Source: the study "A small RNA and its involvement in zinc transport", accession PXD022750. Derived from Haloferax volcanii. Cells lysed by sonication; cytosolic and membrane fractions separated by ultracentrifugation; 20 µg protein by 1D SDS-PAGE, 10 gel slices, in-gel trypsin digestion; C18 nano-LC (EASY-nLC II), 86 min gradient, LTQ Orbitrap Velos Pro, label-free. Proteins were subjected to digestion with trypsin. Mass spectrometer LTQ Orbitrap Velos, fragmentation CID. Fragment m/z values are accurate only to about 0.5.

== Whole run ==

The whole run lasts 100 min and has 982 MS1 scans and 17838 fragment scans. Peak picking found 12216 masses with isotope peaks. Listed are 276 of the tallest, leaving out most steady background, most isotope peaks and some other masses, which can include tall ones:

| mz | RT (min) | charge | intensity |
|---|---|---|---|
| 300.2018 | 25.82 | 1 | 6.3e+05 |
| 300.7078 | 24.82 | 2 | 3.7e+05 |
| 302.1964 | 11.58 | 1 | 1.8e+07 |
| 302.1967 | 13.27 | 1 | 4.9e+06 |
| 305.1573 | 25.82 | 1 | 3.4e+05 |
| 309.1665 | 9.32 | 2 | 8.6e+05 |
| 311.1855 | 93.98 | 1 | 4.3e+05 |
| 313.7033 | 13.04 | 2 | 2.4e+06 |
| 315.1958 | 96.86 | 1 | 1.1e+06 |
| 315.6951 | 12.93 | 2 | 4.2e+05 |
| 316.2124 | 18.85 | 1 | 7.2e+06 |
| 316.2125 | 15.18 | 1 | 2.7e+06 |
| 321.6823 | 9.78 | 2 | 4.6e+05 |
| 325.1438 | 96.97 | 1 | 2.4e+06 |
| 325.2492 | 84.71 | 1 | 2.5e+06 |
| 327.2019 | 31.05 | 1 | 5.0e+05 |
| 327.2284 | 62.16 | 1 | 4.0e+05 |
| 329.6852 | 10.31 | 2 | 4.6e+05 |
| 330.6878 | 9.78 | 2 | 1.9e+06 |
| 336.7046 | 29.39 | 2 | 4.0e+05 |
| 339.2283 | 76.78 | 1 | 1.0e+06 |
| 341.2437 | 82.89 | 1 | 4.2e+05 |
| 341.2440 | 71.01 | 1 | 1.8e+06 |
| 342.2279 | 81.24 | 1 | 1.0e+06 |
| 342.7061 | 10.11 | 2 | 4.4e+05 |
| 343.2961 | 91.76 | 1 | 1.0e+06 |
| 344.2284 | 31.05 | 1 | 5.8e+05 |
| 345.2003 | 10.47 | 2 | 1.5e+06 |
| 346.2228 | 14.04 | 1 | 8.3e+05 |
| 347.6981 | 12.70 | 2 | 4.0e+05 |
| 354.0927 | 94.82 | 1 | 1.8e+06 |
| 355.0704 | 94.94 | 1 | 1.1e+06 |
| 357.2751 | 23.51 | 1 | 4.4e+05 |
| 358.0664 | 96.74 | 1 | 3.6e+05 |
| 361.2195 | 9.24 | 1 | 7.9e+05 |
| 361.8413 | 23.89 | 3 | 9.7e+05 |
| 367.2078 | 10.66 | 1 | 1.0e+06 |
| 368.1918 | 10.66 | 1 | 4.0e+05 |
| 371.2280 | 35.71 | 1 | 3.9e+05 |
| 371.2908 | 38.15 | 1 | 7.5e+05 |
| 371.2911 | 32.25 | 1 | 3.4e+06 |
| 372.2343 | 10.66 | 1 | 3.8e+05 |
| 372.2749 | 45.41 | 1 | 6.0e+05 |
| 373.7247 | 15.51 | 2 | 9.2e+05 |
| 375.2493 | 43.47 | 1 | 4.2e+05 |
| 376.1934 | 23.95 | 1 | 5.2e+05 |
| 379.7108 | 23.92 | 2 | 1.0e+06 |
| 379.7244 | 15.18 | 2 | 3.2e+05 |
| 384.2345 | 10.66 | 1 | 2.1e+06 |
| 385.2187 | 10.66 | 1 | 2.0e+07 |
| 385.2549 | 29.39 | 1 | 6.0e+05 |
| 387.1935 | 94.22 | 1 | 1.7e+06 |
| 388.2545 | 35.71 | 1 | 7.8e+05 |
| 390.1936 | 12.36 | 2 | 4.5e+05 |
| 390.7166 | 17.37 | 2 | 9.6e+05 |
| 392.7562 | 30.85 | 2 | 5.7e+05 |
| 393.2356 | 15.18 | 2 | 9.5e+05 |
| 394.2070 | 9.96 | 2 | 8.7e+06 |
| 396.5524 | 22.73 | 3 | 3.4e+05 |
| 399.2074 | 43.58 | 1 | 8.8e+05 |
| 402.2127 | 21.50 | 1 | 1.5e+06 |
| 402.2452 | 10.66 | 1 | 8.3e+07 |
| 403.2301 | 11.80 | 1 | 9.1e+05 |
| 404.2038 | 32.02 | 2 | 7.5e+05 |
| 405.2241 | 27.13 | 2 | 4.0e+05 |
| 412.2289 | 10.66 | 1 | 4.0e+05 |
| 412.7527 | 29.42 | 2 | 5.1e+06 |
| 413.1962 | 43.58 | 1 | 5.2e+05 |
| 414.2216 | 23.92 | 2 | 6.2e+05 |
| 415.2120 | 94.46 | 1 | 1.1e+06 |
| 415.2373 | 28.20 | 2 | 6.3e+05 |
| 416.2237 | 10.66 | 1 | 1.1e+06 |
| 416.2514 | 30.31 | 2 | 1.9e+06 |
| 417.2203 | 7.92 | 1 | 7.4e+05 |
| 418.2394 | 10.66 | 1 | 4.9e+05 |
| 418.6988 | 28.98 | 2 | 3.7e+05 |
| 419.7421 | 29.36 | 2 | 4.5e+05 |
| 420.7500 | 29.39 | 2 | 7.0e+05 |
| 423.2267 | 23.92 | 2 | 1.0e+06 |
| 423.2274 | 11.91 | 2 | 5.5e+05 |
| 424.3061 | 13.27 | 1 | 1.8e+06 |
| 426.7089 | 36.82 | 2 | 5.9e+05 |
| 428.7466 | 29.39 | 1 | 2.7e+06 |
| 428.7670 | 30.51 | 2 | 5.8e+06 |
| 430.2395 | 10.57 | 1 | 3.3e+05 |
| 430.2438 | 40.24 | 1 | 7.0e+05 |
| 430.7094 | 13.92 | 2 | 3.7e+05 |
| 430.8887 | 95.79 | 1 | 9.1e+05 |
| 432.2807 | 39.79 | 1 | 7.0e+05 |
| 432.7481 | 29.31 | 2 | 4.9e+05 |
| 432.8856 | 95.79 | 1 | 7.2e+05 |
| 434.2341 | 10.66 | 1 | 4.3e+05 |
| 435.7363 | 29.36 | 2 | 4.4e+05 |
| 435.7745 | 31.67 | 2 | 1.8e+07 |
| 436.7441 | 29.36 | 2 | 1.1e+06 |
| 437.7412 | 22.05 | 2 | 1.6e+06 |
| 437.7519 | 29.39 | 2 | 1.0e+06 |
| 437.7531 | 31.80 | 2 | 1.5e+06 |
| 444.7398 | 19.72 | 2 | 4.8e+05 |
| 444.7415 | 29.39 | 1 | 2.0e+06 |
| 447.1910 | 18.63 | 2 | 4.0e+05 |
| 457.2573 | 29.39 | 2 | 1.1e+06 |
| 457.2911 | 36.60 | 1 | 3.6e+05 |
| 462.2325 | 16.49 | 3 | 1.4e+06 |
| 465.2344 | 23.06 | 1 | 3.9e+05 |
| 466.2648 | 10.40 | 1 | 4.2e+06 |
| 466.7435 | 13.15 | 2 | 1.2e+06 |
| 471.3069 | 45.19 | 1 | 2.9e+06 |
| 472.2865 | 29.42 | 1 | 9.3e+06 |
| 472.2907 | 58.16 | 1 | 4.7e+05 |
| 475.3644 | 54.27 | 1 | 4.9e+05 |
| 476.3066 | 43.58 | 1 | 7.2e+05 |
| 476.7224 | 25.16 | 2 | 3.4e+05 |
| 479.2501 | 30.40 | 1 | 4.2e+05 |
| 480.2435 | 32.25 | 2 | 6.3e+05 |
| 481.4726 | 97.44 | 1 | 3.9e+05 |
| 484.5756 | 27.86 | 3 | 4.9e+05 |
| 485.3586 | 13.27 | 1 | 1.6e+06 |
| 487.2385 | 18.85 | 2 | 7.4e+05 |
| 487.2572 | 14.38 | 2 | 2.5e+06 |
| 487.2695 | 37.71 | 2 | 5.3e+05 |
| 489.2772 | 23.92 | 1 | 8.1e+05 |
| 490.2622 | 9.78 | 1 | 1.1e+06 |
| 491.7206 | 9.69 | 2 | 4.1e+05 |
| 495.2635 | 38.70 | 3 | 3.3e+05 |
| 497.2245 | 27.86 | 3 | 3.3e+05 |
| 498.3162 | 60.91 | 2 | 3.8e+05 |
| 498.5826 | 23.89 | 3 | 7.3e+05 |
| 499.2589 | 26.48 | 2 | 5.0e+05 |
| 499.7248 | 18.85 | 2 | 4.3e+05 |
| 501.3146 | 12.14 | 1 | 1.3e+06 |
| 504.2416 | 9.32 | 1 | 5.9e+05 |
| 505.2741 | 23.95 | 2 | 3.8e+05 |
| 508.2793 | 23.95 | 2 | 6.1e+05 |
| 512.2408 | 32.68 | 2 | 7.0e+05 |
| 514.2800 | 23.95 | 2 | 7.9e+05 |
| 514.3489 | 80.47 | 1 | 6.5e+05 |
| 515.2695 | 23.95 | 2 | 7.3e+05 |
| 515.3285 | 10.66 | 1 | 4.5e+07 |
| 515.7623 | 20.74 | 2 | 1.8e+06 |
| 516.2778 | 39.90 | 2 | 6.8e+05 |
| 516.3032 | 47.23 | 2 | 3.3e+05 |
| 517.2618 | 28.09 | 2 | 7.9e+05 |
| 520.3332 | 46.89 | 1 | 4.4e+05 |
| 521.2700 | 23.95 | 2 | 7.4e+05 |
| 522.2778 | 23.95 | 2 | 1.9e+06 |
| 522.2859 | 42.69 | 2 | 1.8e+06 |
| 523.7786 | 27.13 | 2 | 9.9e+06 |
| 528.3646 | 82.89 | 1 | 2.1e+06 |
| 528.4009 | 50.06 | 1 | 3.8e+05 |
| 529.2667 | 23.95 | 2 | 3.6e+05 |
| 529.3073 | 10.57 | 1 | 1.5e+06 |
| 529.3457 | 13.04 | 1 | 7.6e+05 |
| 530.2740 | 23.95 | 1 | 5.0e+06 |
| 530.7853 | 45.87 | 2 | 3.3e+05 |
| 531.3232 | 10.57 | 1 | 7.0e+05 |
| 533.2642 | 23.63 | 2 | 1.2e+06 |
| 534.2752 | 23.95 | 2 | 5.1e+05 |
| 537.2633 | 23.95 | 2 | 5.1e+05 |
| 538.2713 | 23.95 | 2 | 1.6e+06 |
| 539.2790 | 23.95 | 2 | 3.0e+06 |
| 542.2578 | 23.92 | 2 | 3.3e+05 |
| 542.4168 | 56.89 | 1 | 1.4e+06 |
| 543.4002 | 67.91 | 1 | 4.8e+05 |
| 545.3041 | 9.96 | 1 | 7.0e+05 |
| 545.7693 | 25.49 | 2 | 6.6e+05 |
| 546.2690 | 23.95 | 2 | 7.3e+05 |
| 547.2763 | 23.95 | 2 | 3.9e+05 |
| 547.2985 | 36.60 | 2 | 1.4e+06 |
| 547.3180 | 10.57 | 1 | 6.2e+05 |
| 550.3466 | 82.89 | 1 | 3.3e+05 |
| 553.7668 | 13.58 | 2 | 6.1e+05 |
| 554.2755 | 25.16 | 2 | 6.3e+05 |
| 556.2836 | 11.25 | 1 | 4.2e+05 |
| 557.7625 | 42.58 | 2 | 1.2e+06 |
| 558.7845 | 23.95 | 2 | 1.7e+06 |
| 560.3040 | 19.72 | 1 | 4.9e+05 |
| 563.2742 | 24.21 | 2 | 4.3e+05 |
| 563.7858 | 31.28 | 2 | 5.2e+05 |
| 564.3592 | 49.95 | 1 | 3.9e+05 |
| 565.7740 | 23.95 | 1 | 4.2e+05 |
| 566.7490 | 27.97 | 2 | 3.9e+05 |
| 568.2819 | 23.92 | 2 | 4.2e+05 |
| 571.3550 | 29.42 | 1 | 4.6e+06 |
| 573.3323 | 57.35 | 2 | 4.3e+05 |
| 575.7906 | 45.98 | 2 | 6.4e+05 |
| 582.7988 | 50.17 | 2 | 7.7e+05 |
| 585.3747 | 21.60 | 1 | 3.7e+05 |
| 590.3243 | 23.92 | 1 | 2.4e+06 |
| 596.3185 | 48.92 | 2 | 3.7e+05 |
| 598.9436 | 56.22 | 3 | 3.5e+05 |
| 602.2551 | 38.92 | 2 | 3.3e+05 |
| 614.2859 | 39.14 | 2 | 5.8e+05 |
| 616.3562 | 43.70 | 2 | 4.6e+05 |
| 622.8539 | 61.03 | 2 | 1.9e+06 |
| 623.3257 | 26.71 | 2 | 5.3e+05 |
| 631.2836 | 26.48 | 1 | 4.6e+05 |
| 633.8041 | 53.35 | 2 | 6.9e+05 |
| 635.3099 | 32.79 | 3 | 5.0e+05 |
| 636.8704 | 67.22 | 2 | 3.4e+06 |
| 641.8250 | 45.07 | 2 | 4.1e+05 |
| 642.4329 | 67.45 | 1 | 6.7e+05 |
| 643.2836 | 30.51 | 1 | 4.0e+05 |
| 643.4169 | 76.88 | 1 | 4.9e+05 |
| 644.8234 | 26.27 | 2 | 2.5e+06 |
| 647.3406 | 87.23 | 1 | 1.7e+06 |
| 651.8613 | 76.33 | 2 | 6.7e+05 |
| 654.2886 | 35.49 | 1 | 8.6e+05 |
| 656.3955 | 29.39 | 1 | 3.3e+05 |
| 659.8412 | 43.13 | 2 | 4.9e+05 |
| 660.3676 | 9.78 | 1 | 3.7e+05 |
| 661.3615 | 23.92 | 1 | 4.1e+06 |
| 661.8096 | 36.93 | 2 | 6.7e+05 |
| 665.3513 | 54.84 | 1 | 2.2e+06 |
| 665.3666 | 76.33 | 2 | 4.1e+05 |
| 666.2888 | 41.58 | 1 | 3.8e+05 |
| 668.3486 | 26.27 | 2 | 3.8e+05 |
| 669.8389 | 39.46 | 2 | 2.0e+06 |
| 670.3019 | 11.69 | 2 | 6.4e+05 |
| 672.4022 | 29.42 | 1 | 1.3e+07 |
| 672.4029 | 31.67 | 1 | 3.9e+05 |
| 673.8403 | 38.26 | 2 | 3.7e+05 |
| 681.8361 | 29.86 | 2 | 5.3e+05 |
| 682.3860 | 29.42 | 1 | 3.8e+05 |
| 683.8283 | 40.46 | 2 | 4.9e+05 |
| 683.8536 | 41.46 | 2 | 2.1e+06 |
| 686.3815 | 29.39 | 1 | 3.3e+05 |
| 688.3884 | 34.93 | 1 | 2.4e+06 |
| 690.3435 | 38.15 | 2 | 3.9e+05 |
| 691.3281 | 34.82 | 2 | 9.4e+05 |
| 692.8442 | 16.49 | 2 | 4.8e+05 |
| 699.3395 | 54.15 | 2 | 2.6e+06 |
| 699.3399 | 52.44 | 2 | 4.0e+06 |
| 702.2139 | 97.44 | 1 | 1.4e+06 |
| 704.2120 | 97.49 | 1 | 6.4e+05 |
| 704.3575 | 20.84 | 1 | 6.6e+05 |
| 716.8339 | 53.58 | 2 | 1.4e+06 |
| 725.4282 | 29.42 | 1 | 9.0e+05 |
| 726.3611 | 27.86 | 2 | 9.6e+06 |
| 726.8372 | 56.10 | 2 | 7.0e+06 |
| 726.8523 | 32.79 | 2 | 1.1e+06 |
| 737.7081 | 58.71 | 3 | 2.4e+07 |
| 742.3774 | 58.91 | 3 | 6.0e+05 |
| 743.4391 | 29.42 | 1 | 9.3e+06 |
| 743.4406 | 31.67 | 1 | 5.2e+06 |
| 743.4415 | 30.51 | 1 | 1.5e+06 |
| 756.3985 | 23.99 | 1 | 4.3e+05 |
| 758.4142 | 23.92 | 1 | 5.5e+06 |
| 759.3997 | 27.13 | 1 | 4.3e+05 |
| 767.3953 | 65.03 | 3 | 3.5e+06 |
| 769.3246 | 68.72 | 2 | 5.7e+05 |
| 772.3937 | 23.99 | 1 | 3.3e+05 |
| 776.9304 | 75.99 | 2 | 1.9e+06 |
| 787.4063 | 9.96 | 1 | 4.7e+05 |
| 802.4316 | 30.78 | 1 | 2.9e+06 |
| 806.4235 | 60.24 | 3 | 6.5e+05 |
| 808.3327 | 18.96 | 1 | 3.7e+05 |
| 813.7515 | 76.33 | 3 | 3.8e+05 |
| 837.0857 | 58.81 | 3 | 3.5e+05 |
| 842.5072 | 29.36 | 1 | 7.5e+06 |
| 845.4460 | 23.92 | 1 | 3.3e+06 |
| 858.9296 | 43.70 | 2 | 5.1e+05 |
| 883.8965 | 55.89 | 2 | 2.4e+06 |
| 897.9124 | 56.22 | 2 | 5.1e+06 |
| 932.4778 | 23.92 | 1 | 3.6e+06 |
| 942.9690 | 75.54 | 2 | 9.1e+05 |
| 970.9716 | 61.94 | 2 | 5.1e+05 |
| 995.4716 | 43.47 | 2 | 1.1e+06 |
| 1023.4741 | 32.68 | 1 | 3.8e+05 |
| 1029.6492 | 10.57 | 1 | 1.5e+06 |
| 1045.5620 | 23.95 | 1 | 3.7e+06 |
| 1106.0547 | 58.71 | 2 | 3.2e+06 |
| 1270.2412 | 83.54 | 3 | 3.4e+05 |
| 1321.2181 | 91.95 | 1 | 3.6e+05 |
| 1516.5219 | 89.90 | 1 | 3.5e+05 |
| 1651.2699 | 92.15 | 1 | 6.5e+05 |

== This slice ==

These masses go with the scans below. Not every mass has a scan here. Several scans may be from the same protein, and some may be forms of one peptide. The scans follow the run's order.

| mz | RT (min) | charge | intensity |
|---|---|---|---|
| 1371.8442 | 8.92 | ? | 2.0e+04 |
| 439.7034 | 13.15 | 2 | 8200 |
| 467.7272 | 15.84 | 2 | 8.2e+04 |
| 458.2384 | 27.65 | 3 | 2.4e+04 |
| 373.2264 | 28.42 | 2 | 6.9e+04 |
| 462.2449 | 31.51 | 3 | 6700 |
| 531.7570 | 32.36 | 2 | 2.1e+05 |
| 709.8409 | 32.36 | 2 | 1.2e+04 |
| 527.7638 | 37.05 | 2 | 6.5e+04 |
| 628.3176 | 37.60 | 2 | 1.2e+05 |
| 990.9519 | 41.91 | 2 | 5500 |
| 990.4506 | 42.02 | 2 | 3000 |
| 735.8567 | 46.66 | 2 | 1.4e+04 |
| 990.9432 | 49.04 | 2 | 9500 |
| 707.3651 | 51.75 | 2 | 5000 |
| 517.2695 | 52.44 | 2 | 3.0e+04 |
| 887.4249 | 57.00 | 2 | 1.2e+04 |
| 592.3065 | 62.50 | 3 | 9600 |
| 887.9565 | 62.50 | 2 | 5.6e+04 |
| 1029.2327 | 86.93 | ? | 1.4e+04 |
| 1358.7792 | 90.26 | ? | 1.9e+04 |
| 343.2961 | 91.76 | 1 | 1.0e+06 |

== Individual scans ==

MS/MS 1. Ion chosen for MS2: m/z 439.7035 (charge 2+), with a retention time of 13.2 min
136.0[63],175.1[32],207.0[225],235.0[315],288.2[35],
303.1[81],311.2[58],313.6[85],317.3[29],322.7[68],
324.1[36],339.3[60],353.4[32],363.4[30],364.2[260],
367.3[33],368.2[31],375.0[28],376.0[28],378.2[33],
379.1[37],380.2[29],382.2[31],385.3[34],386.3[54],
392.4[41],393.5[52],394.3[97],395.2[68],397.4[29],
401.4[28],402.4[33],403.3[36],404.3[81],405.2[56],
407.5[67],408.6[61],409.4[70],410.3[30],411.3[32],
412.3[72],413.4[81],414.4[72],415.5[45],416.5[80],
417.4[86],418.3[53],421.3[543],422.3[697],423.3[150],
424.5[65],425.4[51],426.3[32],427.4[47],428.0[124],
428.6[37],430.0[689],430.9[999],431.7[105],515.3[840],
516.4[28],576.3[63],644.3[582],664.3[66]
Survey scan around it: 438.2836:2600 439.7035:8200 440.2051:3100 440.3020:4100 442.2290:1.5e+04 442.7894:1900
Putative peptide: AYEPDQR
ID confidence: 90%
From: CoA pyrophosphatase (FQA18_07710, A0A558GBQ4)
Marked peaks: Y immonium (136.0); y1 (175.1); a2 (207.0); b2 (235.0); y2 (303.1); y5-18^2 (313.6); b3 (364.2); y6^2 (404.3); precursor-18^2 (430.9); y4 (515.3); y4+i (516.4); b5 (576.3); y5 (644.3)

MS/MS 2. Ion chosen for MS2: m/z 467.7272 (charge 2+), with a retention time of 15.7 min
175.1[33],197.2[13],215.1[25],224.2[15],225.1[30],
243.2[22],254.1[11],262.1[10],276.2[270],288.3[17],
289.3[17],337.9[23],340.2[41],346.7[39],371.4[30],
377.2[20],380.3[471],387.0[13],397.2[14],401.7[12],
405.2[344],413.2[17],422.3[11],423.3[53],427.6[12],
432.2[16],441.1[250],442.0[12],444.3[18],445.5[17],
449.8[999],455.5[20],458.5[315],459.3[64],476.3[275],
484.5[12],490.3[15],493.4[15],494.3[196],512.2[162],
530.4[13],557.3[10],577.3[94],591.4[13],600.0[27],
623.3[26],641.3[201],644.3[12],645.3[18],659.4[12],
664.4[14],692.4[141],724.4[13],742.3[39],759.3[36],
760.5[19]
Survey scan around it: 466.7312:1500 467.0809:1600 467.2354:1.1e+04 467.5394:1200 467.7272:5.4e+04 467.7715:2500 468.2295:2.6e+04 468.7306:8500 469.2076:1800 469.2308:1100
Putative peptide: ELDTAETR
ID confidence: 99%
From: IclR family transcriptional regulator (JK351_18275, A0A8T5C5C4)
Marked peaks: y1 (175.1); a2 (215.1); b2-18 (225.1); b2 (243.2); y2 (276.2); b3-18 (340.2); y6^2 (346.7); y3 (405.2); b4-18 (441.1); b4-18+i (442.0); precursor-18^2 (458.5); y4 (476.3); b5-18 (512.2); y5 (577.3); b6-18 (641.3); y6 (692.4); b7-18 (742.3)

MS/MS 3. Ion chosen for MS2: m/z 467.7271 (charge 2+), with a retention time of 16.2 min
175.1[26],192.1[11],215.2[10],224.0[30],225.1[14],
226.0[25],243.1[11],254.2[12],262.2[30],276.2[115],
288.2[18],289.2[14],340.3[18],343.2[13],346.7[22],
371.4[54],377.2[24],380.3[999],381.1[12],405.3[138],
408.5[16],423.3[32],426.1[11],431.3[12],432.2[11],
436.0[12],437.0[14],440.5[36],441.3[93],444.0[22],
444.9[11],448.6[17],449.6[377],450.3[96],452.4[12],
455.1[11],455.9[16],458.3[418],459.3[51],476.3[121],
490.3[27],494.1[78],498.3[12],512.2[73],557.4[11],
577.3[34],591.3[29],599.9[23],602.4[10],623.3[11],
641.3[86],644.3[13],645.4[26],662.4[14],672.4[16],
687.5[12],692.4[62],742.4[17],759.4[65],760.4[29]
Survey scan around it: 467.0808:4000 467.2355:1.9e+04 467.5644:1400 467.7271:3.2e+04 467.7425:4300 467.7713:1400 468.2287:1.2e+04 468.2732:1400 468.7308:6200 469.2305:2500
Same precursor as scan 2 and at about the same time. The peaks in common include that scan's y1, y2, y3, y4, y5, y6 and y6^2.
Putative peptide: ELDTAETR
ID confidence: 99%
From: IclR family transcriptional regulator (JK351_18275, A0A8T5C5C4)
Marked peaks: y1 (175.1); y2 (276.2); y6^2 (346.7); y3 (405.3); b4-18 (441.3); precursor-18^2 (458.3); y4 (476.3); b5-18 (512.2); y5 (577.3); b6-18 (641.3); y6 (692.4); b7 (760.4)

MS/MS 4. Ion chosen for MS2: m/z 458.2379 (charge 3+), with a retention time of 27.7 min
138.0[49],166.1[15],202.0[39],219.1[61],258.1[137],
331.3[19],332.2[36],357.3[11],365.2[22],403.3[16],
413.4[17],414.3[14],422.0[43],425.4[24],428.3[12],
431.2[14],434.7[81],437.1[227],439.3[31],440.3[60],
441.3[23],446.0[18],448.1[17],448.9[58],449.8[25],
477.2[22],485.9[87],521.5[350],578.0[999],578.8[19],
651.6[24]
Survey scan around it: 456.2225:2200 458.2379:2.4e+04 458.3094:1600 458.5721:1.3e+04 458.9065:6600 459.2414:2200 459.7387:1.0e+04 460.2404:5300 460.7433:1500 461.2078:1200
Putative peptide: AM(ox)LAQLPADDRR
ID confidence: 99%
From: IclR family transcriptional regulator (JK351_18275, A0A8T5C5C4)
Marked peaks: b2 (219.1); b3 (332.2); y6^2 (365.2); y7^2 (422.0); y11^3 (434.7); y8^2 (485.9); y9^2 (521.5); y10^2 (578.0); y11^2 (651.6)

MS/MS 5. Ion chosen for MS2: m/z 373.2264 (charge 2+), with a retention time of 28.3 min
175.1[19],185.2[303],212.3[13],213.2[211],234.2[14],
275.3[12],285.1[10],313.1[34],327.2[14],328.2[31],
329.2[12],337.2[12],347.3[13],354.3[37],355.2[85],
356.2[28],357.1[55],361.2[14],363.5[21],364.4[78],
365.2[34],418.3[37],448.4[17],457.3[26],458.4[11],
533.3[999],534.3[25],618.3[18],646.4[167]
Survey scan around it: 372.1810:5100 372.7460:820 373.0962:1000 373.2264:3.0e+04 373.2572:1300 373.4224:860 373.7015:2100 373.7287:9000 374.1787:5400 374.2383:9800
Putative peptide: VLDALSK
ID confidence: 99%
From: IclR family transcriptional regulator (JK351_18275, A0A8T5C5C4)
Marked peaks: a2 (185.2); b2 (213.2); y2 (234.2); b3 (328.2); y3 (347.3); precursor-18^2 (364.4); y4 (418.3); y5 (533.3); y5+i (534.3); y6 (646.4)

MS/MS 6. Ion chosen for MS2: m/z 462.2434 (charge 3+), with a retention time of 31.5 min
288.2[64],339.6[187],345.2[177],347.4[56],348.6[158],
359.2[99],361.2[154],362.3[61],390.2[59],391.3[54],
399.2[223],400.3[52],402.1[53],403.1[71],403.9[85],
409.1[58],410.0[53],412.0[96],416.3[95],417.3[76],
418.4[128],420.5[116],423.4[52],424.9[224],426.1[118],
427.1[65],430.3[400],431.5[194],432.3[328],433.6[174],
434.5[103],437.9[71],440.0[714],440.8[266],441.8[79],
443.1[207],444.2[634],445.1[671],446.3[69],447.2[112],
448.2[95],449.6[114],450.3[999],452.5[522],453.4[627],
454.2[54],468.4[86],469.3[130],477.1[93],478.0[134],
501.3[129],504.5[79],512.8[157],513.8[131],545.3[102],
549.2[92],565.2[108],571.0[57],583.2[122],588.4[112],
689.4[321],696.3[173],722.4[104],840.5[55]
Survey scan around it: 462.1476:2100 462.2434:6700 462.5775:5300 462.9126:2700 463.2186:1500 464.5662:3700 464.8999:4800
Putative peptide: HTDQTITSAAALR
ID confidence: 99%
From: IclR family transcriptional regulator (JK351_18275, A0A8T5C5C4)
Marked peaks: y2 (288.2); y7^2 (345.2); y3 (359.2); b7^2 (399.2); y8^2 (402.1); y4 (430.3); y9^2 (452.5); y5 (501.3); b11^2 (549.2); b5 (583.2); y6 (588.4); y7 (689.4); b6 (696.3)

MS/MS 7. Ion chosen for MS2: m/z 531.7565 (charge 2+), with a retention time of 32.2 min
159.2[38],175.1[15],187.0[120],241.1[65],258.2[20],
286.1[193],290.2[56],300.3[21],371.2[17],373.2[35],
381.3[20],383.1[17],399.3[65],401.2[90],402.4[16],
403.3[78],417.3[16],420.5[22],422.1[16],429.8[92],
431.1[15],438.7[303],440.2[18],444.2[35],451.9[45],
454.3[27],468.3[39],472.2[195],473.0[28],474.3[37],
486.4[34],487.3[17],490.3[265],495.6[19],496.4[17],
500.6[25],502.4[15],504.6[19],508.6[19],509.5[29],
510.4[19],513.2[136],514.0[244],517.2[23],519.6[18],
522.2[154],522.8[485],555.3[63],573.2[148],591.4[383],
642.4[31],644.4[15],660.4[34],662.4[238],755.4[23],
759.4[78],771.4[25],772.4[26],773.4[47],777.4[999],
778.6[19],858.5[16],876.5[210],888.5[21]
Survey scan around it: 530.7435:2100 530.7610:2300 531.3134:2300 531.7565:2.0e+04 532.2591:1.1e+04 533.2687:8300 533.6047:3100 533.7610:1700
Putative peptide: DAVDATSLDR
ID confidence: 99%
From: IclR family transcriptional regulator (JK351_18275, A0A8T5C5C4)
Marked peaks: a2 (159.2); y1 (175.1); b2 (187.0); a3 (258.2); b3 (286.1); y2 (290.2); a4 (373.2); b4 (401.2); y3 (403.3); y8-18^2 (429.8); y8^2 (438.7); b5-18 (454.3); b5 (472.2); y9^2 (474.3); y4 (490.3); precursor-18^2 (522.8); b6-18 (555.3); b6 (573.2); y5 (591.4); b7-18 (642.4); b7 (660.4); y6 (662.4); b8-18 (755.4); y7-18 (759.4); b8 (773.4); y7 (777.4); y7+i (778.6); y8 (876.5); b9 (888.5)

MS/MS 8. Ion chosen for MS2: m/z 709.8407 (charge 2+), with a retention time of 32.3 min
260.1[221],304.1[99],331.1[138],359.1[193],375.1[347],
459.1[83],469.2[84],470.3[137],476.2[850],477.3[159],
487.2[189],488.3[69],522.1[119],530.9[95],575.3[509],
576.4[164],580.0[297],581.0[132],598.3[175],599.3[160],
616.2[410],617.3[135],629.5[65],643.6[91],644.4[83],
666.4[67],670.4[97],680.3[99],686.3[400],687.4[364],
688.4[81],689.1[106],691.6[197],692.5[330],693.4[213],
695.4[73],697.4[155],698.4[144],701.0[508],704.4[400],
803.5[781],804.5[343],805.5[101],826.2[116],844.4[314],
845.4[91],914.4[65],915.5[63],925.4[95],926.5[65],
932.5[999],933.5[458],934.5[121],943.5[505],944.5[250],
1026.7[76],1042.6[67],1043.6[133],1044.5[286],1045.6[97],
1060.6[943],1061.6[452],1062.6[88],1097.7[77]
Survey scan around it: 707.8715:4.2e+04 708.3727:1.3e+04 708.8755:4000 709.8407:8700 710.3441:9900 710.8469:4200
Putative peptide: SGDVQEVEVTAER
ID confidence: 99%
From: Cation:proton antiporter (JK351_12575, A0A8T5C3V7)
Marked peaks: b3 (260.1); y2 (304.1); a4 (331.1); b4 (359.1); y3 (375.1); b5-18 (469.2); y4 (476.2); y4+i (477.3); b5 (487.2); b5+i (488.3); y9^2 (530.9); y5 (575.3); y5+i (576.4); b6-18 (598.3); b6 (616.2); b6+i (617.3); y12^2 (666.4); precursor-18^2 (701.0); y6 (704.4); y7 (803.5); y7+i (804.5); b8 (844.4); b8+i (845.4); y8-18 (914.4); b9-18 (925.4); y8 (932.5); y8+i (933.5); b9 (943.5); b9+i (944.5); y9-18 (1042.6); b10 (1044.5); b10+i (1045.6); y9 (1060.6); y9+i (1061.6); b11-18 (1097.7)

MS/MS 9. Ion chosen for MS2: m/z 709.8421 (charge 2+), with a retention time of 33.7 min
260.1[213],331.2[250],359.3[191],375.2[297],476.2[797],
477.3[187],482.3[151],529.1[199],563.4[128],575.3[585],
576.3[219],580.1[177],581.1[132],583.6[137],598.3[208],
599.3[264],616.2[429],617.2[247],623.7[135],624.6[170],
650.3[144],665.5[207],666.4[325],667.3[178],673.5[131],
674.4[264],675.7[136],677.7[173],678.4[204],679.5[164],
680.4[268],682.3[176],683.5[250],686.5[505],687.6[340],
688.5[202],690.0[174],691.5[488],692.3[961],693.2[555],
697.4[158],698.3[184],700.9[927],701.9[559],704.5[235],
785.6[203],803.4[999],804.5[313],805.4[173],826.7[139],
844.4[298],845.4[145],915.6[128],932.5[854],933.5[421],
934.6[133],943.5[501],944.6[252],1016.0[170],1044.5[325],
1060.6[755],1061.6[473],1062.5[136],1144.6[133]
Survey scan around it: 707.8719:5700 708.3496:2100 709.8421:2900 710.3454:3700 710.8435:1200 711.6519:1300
Same precursor as scan 8. The peaks in common include that scan's b10, y3, y4, y5, y7, y8, y9 and y12^2.
Putative peptide: SGDVQEVEVTAER
ID confidence: 99%
From: Cation:proton antiporter (JK351_12575, A0A8T5C3V7)
Marked peaks: b3 (260.1); a4 (331.2); b4 (359.3); y3 (375.2); y4 (476.2); y4+i (477.3); y5 (575.3); y5+i (576.3); b6-18 (598.3); b6-17 (599.3); b6 (616.2); y12^2 (666.4); b7-18 (697.4); b7-17 (698.3); precursor-18^2 (700.9); y7 (803.4); y7+i (804.5); b8 (844.4); b8+i (845.4); y8 (932.5); y8+i (933.5); b9 (943.5); b9+i (944.6); b10 (1044.5); y9 (1060.6); y9+i (1061.6)

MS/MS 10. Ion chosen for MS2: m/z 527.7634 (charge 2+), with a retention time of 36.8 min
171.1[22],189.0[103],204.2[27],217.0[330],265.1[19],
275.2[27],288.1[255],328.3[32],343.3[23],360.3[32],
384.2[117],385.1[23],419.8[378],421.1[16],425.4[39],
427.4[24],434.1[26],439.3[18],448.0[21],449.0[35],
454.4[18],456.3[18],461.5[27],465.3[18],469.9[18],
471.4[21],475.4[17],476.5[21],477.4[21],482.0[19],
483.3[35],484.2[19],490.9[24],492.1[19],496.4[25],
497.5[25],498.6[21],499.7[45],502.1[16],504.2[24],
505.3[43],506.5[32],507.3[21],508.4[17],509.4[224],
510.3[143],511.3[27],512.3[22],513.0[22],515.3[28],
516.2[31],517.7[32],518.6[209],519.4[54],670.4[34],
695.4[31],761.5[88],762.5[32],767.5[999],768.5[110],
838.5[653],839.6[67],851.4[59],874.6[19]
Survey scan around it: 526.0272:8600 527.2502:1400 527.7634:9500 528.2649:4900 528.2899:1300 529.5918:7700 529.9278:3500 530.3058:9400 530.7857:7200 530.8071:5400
Putative peptide: SEAPFYGVGK
ID confidence: 99%
From: IclR family transcriptional regulator (JK351_18275, A0A8T5C5C4)
Marked peaks: a2 (189.0); y2 (204.2); b2 (217.0); b3 (288.1); y4-17 (343.3); y4 (360.3); y7^2 (384.2); y8^2 (419.8); y5-18 (505.3); precursor-18^2 (518.6); y6 (670.4); b6 (695.4); y7 (767.5); y7+i (768.5); y8 (838.5); y8+i (839.6); b8 (851.4)

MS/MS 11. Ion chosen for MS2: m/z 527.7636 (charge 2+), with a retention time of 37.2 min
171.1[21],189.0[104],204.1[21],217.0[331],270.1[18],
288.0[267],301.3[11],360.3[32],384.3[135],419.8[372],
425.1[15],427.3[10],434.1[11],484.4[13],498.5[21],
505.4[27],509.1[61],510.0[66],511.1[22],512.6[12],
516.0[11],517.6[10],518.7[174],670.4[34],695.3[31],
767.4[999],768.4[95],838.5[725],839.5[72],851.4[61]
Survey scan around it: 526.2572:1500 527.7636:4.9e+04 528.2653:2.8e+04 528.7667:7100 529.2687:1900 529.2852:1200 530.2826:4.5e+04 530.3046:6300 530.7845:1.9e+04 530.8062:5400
The same precursor as scan 10 and at about the same time. Shared peaks include that scan's b8, y2, y4, y6, y7, y7^2, y8 and y8^2.
Putative peptide: SEAPFYGVGK
ID confidence: 99%
From: IclR family transcriptional regulator (JK351_18275, A0A8T5C5C4)
Marked peaks: a2 (189.0); y2 (204.1); b2 (217.0); b3-18 (270.1); b3 (288.0); y4 (360.3); y7^2 (384.3); y8^2 (419.8); precursor-18^2 (518.7); y6 (670.4); b6 (695.3); y7 (767.4); y7+i (768.4); y8 (838.5); y8+i (839.5); b8 (851.4)

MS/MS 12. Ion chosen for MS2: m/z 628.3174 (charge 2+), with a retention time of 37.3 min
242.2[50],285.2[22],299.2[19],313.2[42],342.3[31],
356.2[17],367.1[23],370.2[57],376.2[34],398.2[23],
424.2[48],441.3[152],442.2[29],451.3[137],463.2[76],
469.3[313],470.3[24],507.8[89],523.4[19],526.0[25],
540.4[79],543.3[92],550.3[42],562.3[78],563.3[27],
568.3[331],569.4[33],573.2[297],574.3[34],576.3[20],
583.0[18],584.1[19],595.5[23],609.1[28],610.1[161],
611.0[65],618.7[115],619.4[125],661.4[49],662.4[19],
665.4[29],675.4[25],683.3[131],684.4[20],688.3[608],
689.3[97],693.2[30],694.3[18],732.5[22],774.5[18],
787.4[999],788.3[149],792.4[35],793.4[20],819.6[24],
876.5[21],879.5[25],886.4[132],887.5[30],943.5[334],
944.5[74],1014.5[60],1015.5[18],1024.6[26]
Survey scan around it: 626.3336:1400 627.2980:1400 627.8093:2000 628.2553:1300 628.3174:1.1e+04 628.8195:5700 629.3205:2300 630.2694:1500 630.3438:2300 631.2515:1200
Putative peptide: GLAAGVVDPEDGR
ID confidence: 99%
From: IclR family transcriptional regulator (JK351_18275, A0A8T5C5C4)
Marked peaks: b3 (242.2); a4 (285.2); b4 (313.2); a5 (342.3); b5 (370.2); a6 (441.3); b6-18 (451.3); b6 (469.3); b6+i (470.3); y10^2 (507.8); a7 (540.4); y11^2 (543.3); b7-18 (550.3); b7 (568.3); b7+i (569.4); y5 (573.2); y5+i (574.3); precursor-18^2 (619.4); b8-18 (665.4); b8 (683.3); b8+i (684.4); y6 (688.3); y6+i (689.3); y7 (787.4); y7+i (788.3); y8 (886.4); y8+i (887.5); y9 (943.5); y9+i (944.5); y10 (1014.5); y10+i (1015.5); b11 (1024.6)

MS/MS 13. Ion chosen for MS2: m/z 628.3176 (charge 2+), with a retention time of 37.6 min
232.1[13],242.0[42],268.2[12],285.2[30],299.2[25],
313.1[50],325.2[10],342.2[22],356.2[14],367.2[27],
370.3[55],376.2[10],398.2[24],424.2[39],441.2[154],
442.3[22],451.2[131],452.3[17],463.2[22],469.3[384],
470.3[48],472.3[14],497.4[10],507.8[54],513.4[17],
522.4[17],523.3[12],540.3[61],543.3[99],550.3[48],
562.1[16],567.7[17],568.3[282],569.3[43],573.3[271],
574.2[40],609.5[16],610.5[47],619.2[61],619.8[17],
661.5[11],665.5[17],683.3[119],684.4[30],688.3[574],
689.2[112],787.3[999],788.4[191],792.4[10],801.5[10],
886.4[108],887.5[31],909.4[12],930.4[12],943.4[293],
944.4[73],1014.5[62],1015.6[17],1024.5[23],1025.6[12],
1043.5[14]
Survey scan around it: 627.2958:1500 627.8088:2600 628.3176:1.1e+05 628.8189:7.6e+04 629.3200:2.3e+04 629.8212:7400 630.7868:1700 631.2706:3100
The same precursor as scan 12 and at about the same time. Recurring here: that scan's y5, y6, y7, y8, y9, y10, y10^2 and y11^2.
Putative peptide: GLAAGVVDPEDGR
ID confidence: 99%
From: IclR family transcriptional regulator (JK351_18275, A0A8T5C5C4)
Marked peaks: y2 (232.1); b3 (242.0); a4 (285.2); b4 (313.1); a5 (342.2); b5 (370.3); a6 (441.2); b6-18 (451.2); b6-18+i (452.3); y9-18^2 (463.2); b6 (469.3); b6+i (470.3); y10^2 (507.8); a7 (540.3); y11^2 (543.3); b7-18 (550.3); b7 (568.3); b7+i (569.3); y5 (573.3); y5+i (574.2); b8 (683.3); b8+i (684.4); y6 (688.3); y6+i (689.2); y7 (787.3); y7+i (788.4); y8 (886.4); y8+i (887.5); y9 (943.4); y9+i (944.4); y10 (1014.5); y10+i (1015.6); b11 (1024.5); b11+i (1025.6)

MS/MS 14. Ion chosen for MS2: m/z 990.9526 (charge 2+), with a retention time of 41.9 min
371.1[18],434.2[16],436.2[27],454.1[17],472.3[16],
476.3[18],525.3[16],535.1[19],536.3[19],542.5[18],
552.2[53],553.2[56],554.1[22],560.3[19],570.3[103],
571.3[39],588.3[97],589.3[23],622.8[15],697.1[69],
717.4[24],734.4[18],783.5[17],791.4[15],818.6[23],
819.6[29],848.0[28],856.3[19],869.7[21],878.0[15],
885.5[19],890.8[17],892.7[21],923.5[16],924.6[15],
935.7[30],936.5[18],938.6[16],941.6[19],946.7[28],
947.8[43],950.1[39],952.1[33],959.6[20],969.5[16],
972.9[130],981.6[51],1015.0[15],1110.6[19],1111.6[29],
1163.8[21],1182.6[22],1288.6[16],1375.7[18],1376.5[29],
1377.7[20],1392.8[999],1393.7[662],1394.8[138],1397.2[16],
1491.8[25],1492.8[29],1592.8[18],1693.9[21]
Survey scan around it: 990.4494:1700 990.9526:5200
Putative peptide: NGDTTVPNAEYTLQEGDR as its M+1 isotope
ID confidence: 80%
Runners-up: NGDTTVPN(deam)AEYTLQEGDR (prob. 15%)
The 1 Da shift has two readings: isotope or deamidation.
From: Cation:proton antiporter (JK351_12575, A0A8T5C3V7)
Marked peaks for the leading candidate: b6-18 (570.3); b6 (588.3); b6+i (589.3); y12^2 (697.1); y6 (717.4); y7 (818.6); y10-18 (1163.8); b13 (1376.5); b13+i (1377.7); y12 (1392.8); y12+i (1393.7); y13 (1491.8); y13+i (1492.8); y15 (1693.9)

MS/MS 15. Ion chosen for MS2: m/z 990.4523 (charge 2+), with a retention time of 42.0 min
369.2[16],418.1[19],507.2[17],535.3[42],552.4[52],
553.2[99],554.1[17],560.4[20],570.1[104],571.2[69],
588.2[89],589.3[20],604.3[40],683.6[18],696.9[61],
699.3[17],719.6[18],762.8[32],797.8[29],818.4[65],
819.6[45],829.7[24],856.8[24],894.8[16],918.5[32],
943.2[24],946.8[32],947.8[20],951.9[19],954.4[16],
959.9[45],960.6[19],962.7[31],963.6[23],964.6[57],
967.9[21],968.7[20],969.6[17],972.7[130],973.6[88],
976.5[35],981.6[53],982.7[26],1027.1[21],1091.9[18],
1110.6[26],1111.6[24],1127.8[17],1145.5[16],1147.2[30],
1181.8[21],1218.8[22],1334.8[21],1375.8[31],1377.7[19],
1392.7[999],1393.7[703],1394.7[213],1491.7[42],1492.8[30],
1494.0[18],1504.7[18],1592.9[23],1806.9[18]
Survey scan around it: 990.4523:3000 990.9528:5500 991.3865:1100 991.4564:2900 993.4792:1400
Putative peptide: NGDTTVPNAEYTLQEGDR
ID confidence: 99%
From: Cation:proton antiporter (JK351_12575, A0A8T5C3V7)
Marked peaks: b6-18 (570.1); b6 (588.2); b6+i (589.3); y5 (604.3); y12^2 (696.9); y7 (818.4); y8-17 (964.6); y9 (1110.6); b11-17 (1145.5); y12-17 (1375.8); y12 (1392.7); y12+i (1393.7); y13 (1491.7); y13+i (1492.8); b14 (1504.7); y14 (1592.9)

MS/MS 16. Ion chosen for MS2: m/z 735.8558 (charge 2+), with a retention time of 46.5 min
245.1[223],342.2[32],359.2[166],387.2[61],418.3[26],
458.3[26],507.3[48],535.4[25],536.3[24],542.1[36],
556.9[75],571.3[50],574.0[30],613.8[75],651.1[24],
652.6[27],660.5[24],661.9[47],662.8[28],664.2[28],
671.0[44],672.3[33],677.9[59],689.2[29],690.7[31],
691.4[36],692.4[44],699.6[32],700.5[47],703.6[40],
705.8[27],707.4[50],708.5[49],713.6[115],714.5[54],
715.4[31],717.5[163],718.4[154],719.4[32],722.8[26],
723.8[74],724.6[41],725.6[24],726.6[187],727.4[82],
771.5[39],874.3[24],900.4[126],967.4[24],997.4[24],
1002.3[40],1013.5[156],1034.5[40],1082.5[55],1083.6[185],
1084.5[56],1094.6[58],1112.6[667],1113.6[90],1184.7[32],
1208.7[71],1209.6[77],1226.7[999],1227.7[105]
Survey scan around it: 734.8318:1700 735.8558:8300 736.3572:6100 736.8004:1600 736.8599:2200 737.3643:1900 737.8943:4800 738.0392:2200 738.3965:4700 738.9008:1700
Putative peptide: EAVRDAEELVNPE
ID confidence: 98%
From: Cation:proton antiporter (JK351_12575, A0A8T5C3V7)
Marked peaks: y2 (245.1); y3-17 (342.2); y3 (359.2); y4 (458.3); y6 (700.5); precursor-18^2 (726.6); b7 (771.5); y8 or b8 (900.4); y9-18 (997.4); b9 (1013.5); b10-18 (1094.6); b10 (1112.6); b10+i (1113.6); b11-18 (1208.7); b11-17 (1209.6); b11 (1226.7); b11+i (1227.7)

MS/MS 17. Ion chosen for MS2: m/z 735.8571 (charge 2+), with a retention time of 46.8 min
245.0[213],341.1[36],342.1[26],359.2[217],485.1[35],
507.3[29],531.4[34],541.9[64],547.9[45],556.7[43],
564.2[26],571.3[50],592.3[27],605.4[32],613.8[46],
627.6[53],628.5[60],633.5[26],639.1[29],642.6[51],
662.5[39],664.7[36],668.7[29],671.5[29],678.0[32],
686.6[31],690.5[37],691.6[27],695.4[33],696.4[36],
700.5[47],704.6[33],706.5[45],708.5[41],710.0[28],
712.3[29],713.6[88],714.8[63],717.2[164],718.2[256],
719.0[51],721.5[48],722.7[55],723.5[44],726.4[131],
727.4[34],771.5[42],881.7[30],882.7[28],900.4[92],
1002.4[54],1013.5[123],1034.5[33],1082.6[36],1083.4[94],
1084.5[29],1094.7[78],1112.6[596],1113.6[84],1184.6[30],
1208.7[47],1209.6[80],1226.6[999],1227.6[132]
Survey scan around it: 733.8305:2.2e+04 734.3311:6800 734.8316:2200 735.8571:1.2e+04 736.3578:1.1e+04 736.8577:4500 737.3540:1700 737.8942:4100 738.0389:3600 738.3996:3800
Same precursor as scan 16 and at about the same time. Shared peaks include that scan's b7, b9, b10, b11, y2, y3 and y6.
Putative peptide: EAVRDAEELVNPE
ID confidence: 98%
From: Cation:proton antiporter (JK351_12575, A0A8T5C3V7)
Marked peaks: y2 (245.0); y3-18 (341.1); y3 (359.2); y6 (700.5); b7 (771.5); y8 or b8 (900.4); b9 (1013.5); b10-18 (1094.7); b10 (1112.6); b10+i (1113.6); b11-18 (1208.7); b11-17 (1209.6); b11 (1226.6); b11+i (1227.6)

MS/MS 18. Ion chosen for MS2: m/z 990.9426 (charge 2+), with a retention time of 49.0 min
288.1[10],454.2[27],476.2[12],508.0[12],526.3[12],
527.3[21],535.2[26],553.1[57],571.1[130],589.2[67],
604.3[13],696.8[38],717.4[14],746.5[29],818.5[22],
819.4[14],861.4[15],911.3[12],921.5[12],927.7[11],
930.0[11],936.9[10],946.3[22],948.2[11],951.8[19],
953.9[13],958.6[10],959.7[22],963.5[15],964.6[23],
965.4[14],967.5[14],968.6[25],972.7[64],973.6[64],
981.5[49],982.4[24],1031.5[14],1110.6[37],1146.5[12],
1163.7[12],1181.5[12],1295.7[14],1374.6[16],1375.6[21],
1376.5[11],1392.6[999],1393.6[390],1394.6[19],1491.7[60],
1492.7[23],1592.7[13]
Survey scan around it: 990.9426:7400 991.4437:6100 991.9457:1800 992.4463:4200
Against scan 15, this peptide measures about 0.98 Da heavier. Shared peaks include scan 15's y5, y7, y9, y12, y12^2 and y13.
Putative peptide: N(deam)GDTTVPNAEYTLQEGDR
ID confidence: 95%
From: Cation:proton antiporter (JK351_12575, A0A8T5C3V7)
Marked peaks: b3 (288.1); y4 (476.2); b6-18 (571.1); b6 (589.2); y5 (604.3); y12^2 (696.8); y6 (717.4); y13^2 (746.5); y7 (818.5); y7+i (819.4); y8 (981.5); y9 (1110.6); y12-17 (1375.6); y12-17+i (1376.5); y12 (1392.6); y12+i (1393.6); y13 (1491.7); y13+i (1492.7)

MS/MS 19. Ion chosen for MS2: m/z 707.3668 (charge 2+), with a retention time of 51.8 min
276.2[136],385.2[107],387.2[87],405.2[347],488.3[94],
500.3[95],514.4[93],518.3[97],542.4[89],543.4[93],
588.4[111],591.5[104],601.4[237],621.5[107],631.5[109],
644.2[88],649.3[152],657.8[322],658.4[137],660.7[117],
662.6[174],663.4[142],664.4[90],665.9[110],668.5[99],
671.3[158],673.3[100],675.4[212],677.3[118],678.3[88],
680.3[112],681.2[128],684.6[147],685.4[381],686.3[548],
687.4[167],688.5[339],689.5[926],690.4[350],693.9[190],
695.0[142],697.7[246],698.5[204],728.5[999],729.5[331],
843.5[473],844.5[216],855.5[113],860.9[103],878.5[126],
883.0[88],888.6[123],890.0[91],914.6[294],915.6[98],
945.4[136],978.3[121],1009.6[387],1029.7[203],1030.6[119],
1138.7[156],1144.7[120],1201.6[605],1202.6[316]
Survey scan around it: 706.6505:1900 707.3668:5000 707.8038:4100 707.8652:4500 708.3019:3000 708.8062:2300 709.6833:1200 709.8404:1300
Putative peptide: VLGDDADPLIETR
ID confidence: 99%
From: Na+/H+ antiporter NhaC family protein (FQA18_02180, A0A6C0UT66)
Marked peaks: y2 (276.2); b4 (385.2); y3-18 (387.2); y3 (405.2); b5 (500.3); y4 (518.3); a6 (543.4); y11^2 (601.4); y5 (631.5); y12^2 (657.8); b7 (686.3); b7+i (687.4); y6 (728.5); y6+i (729.5); y7 (843.5); y7+i (844.5); b9-18 (878.5); y8 (914.6); y8+i (915.6); b10 (1009.6); y9 (1029.7); y9+i (1030.6); b11 (1138.7); y10 (1144.7); y11 (1201.6); y11+i (1202.6)

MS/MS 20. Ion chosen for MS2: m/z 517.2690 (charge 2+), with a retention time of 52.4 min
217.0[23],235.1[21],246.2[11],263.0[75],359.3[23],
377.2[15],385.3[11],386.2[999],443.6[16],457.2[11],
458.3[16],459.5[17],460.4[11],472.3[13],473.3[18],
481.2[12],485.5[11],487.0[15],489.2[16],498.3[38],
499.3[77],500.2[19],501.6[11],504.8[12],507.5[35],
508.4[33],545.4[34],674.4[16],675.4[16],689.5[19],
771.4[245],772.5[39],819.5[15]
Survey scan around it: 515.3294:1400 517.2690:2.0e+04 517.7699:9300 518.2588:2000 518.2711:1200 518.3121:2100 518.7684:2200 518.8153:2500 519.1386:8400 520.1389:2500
Putative peptide: FDPESVLAR
ID confidence: 99%
From: Cation:proton antiporter (JK351_12575, A0A8T5C3V7)
Marked peaks: a2 (235.1); b2 (263.0); y3 (359.3); y7^2 (386.2); y5 (545.4); y7 (771.4); y7+i (772.5)

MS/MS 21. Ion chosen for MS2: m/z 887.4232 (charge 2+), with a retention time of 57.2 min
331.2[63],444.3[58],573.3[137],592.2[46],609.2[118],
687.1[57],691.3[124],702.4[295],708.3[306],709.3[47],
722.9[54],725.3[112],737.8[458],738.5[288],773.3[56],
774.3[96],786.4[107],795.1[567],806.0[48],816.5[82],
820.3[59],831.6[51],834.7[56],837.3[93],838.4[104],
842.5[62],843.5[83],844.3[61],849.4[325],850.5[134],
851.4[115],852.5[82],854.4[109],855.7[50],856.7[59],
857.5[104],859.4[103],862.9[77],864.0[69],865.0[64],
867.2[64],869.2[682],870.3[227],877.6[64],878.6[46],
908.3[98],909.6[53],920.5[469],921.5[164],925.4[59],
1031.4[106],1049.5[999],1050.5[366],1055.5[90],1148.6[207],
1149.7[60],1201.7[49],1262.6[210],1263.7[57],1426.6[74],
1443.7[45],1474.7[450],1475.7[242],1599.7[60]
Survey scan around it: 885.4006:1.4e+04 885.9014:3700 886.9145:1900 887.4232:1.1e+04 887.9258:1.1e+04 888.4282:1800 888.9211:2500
Putative peptide: ANNPDNVEAFEELGVR
ID confidence: 99%
From: Cation:proton antiporter (JK351_12575, A0A8T5C3V7)
Marked peaks: y3 (331.2); y4 (444.3); y5 (573.3); b6-17 (609.2); y6 (702.4); b7-17 (708.3); b7-17+i (709.3); b7 (725.3); y13^2 (737.8); y14^2 (795.1); b8-17 (837.3); y7 (849.4); y7+i (850.5); b8 (854.4); b9-17 (908.3); y8 (920.5); y8+i (921.5); b9 (925.4); y9 (1049.5); y9+i (1050.5); b10-17 (1055.5); y10 (1148.6); y10+i (1149.7); b11 (1201.7); y11 (1262.6); y11+i (1263.7); b13-17 (1426.6); b13 (1443.7); y13 (1474.7); y13+i (1475.7); b15 (1599.7)

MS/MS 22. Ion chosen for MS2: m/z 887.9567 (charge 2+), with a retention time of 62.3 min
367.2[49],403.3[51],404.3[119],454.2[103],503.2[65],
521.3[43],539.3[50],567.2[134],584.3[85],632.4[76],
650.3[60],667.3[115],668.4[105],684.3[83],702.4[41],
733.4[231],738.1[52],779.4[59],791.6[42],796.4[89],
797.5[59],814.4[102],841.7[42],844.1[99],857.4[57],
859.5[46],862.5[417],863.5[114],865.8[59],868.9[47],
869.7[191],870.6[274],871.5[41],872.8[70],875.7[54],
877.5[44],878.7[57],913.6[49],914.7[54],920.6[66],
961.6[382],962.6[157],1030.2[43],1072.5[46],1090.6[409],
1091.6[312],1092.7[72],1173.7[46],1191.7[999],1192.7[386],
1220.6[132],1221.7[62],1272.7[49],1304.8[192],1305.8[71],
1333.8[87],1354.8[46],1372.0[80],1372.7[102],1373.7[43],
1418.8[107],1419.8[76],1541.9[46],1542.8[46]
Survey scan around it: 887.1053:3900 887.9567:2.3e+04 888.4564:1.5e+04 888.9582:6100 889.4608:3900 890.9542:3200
Putative peptide: LGDANLTEVETEVGLSK
ID confidence: 99%
From: IclR family transcriptional regulator (JK351_18275, A0A8T5C5C4)
Marked peaks: y4 (404.3); b5-17 (454.2); y5 (503.2); b6-17 (567.2); b6 (584.3); y6 (632.4); b7-18 (667.3); y7 (733.4); b8-18 (796.4); b8 (814.4); y8 (862.5); y8+i (863.5); b9 (913.6); y9 (961.6); y9+i (962.6); y10-18 (1072.5); y10 (1090.6); y10+i (1091.6); y11-18 (1173.7); y11 (1191.7); y11+i (1192.7); b12 (1272.7); y12 (1304.8); y12+i (1305.8); b13-17 (1354.8); y13 (1418.8); y13+i (1419.8); b15 (1541.9); b15+i (1542.8)

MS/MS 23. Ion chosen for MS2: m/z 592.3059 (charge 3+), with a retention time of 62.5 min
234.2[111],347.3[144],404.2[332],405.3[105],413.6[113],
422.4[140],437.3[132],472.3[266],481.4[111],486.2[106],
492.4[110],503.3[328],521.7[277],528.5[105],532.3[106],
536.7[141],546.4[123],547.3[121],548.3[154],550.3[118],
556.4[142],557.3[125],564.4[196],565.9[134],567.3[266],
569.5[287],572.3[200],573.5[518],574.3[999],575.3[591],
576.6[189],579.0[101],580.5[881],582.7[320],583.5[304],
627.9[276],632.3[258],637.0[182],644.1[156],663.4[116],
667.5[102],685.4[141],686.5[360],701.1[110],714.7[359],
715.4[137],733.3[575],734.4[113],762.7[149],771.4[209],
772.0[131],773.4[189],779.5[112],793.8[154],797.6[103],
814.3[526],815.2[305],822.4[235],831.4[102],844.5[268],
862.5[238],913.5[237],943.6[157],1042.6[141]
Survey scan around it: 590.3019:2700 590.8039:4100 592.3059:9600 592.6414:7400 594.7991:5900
The same neutral mass as scan 22, in a different charge state and at about the same time. Shared peaks include that scan's b8, b9, y4, y5, y6, y7 and y8.
Putative peptide: LGDANLTEVETEVGLSK
ID confidence: 99%
From: IclR family transcriptional regulator (JK351_18275, A0A8T5C5C4)
Marked peaks: y2 (234.2); y3 (347.3); y4 (404.2); y4+i (405.3); y9^2 (481.4); y5-17 (486.2); y5 (503.3); b10^2 (521.7); b6-17 (567.3); b11^2 (572.3); y6 (632.3); b12^2 (637.0); b7 (685.4); b13^2 (686.5); b14^2 (714.7); y7 (733.3); y7+i (734.4); b15^2 (771.4); b8 (814.3); y16^2 (831.4); y8 (862.5); b9 (913.5); b10 (1042.6)

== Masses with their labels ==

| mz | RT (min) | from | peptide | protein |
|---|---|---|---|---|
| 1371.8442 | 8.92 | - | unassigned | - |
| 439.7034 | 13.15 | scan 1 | AYEPDQR | CoA pyrophosphatase (A0A558GBQ4) |
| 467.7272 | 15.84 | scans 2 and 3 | ELDTAETR | IclR family transcriptional regulator (A0A8T5C5C4) |
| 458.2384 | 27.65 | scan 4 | AM(ox)LAQLPADDRR | IclR family transcriptional regulator (A0A8T5C5C4) |
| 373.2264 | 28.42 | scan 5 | VLDALSK | IclR family transcriptional regulator (A0A8T5C5C4) |
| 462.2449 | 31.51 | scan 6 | HTDQTITSAAALR | IclR family transcriptional regulator (A0A8T5C5C4) |
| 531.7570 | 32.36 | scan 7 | DAVDATSLDR | IclR family transcriptional regulator (A0A8T5C5C4) |
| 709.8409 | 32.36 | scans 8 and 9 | SGDVQEVEVTAER | Cation:proton antiporter (A0A8T5C3V7) |
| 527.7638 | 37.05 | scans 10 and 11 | SEAPFYGVGK | IclR family transcriptional regulator (A0A8T5C5C4) |
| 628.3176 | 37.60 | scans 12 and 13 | GLAAGVVDPEDGR | IclR family transcriptional regulator (A0A8T5C5C4) |
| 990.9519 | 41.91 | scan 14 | NGDTTVPNAEYTLQEGDR as its M+1 isotope (uncertain) | Cation:proton antiporter (A0A8T5C3V7) |
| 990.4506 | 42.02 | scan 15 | NGDTTVPNAEYTLQEGDR | Cation:proton antiporter (A0A8T5C3V7) |
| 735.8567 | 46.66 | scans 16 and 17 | EAVRDAEELVNPE | Cation:proton antiporter (A0A8T5C3V7) |
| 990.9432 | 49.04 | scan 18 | N(deam)GDTTVPNAEYTLQEGDR | Cation:proton antiporter (A0A8T5C3V7) |
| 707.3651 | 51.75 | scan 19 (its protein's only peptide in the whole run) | VLGDDADPLIETR | Na+/H+ antiporter NhaC family protein (A0A6C0UT66) (rests on one peptide) |
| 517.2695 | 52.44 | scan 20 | FDPESVLAR | Cation:proton antiporter (A0A8T5C3V7) |
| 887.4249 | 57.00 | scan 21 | ANNPDNVEAFEELGVR | Cation:proton antiporter (A0A8T5C3V7) |
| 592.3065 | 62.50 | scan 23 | LGDANLTEVETEVGLSK | IclR family transcriptional regulator (A0A8T5C5C4) |
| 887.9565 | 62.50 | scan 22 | LGDANLTEVETEVGLSK | IclR family transcriptional regulator (A0A8T5C5C4) |
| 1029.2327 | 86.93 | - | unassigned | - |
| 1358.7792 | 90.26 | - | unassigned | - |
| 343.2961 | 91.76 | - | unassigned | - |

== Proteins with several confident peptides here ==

- Scans 2, 3, 4, 5, 6, 7, 10, 11, 12, 13, 22 and 23: 8 peptides of IclR family transcriptional regulator (JK351_18275, A0A8T5C5C4). These scans cover residues 18-41, 79-88, 144-178, 180-187 and 202-214 of its 255 residues.
- Scans 8, 9, 14, 15, 16, 17, 18, 20 and 21: 5 peptides of Cation:proton antiporter (JK351_12575, A0A8T5C3V7). These scans cover residues 506-530, 561-573, 598-615 and 623-635 of its 635 residues.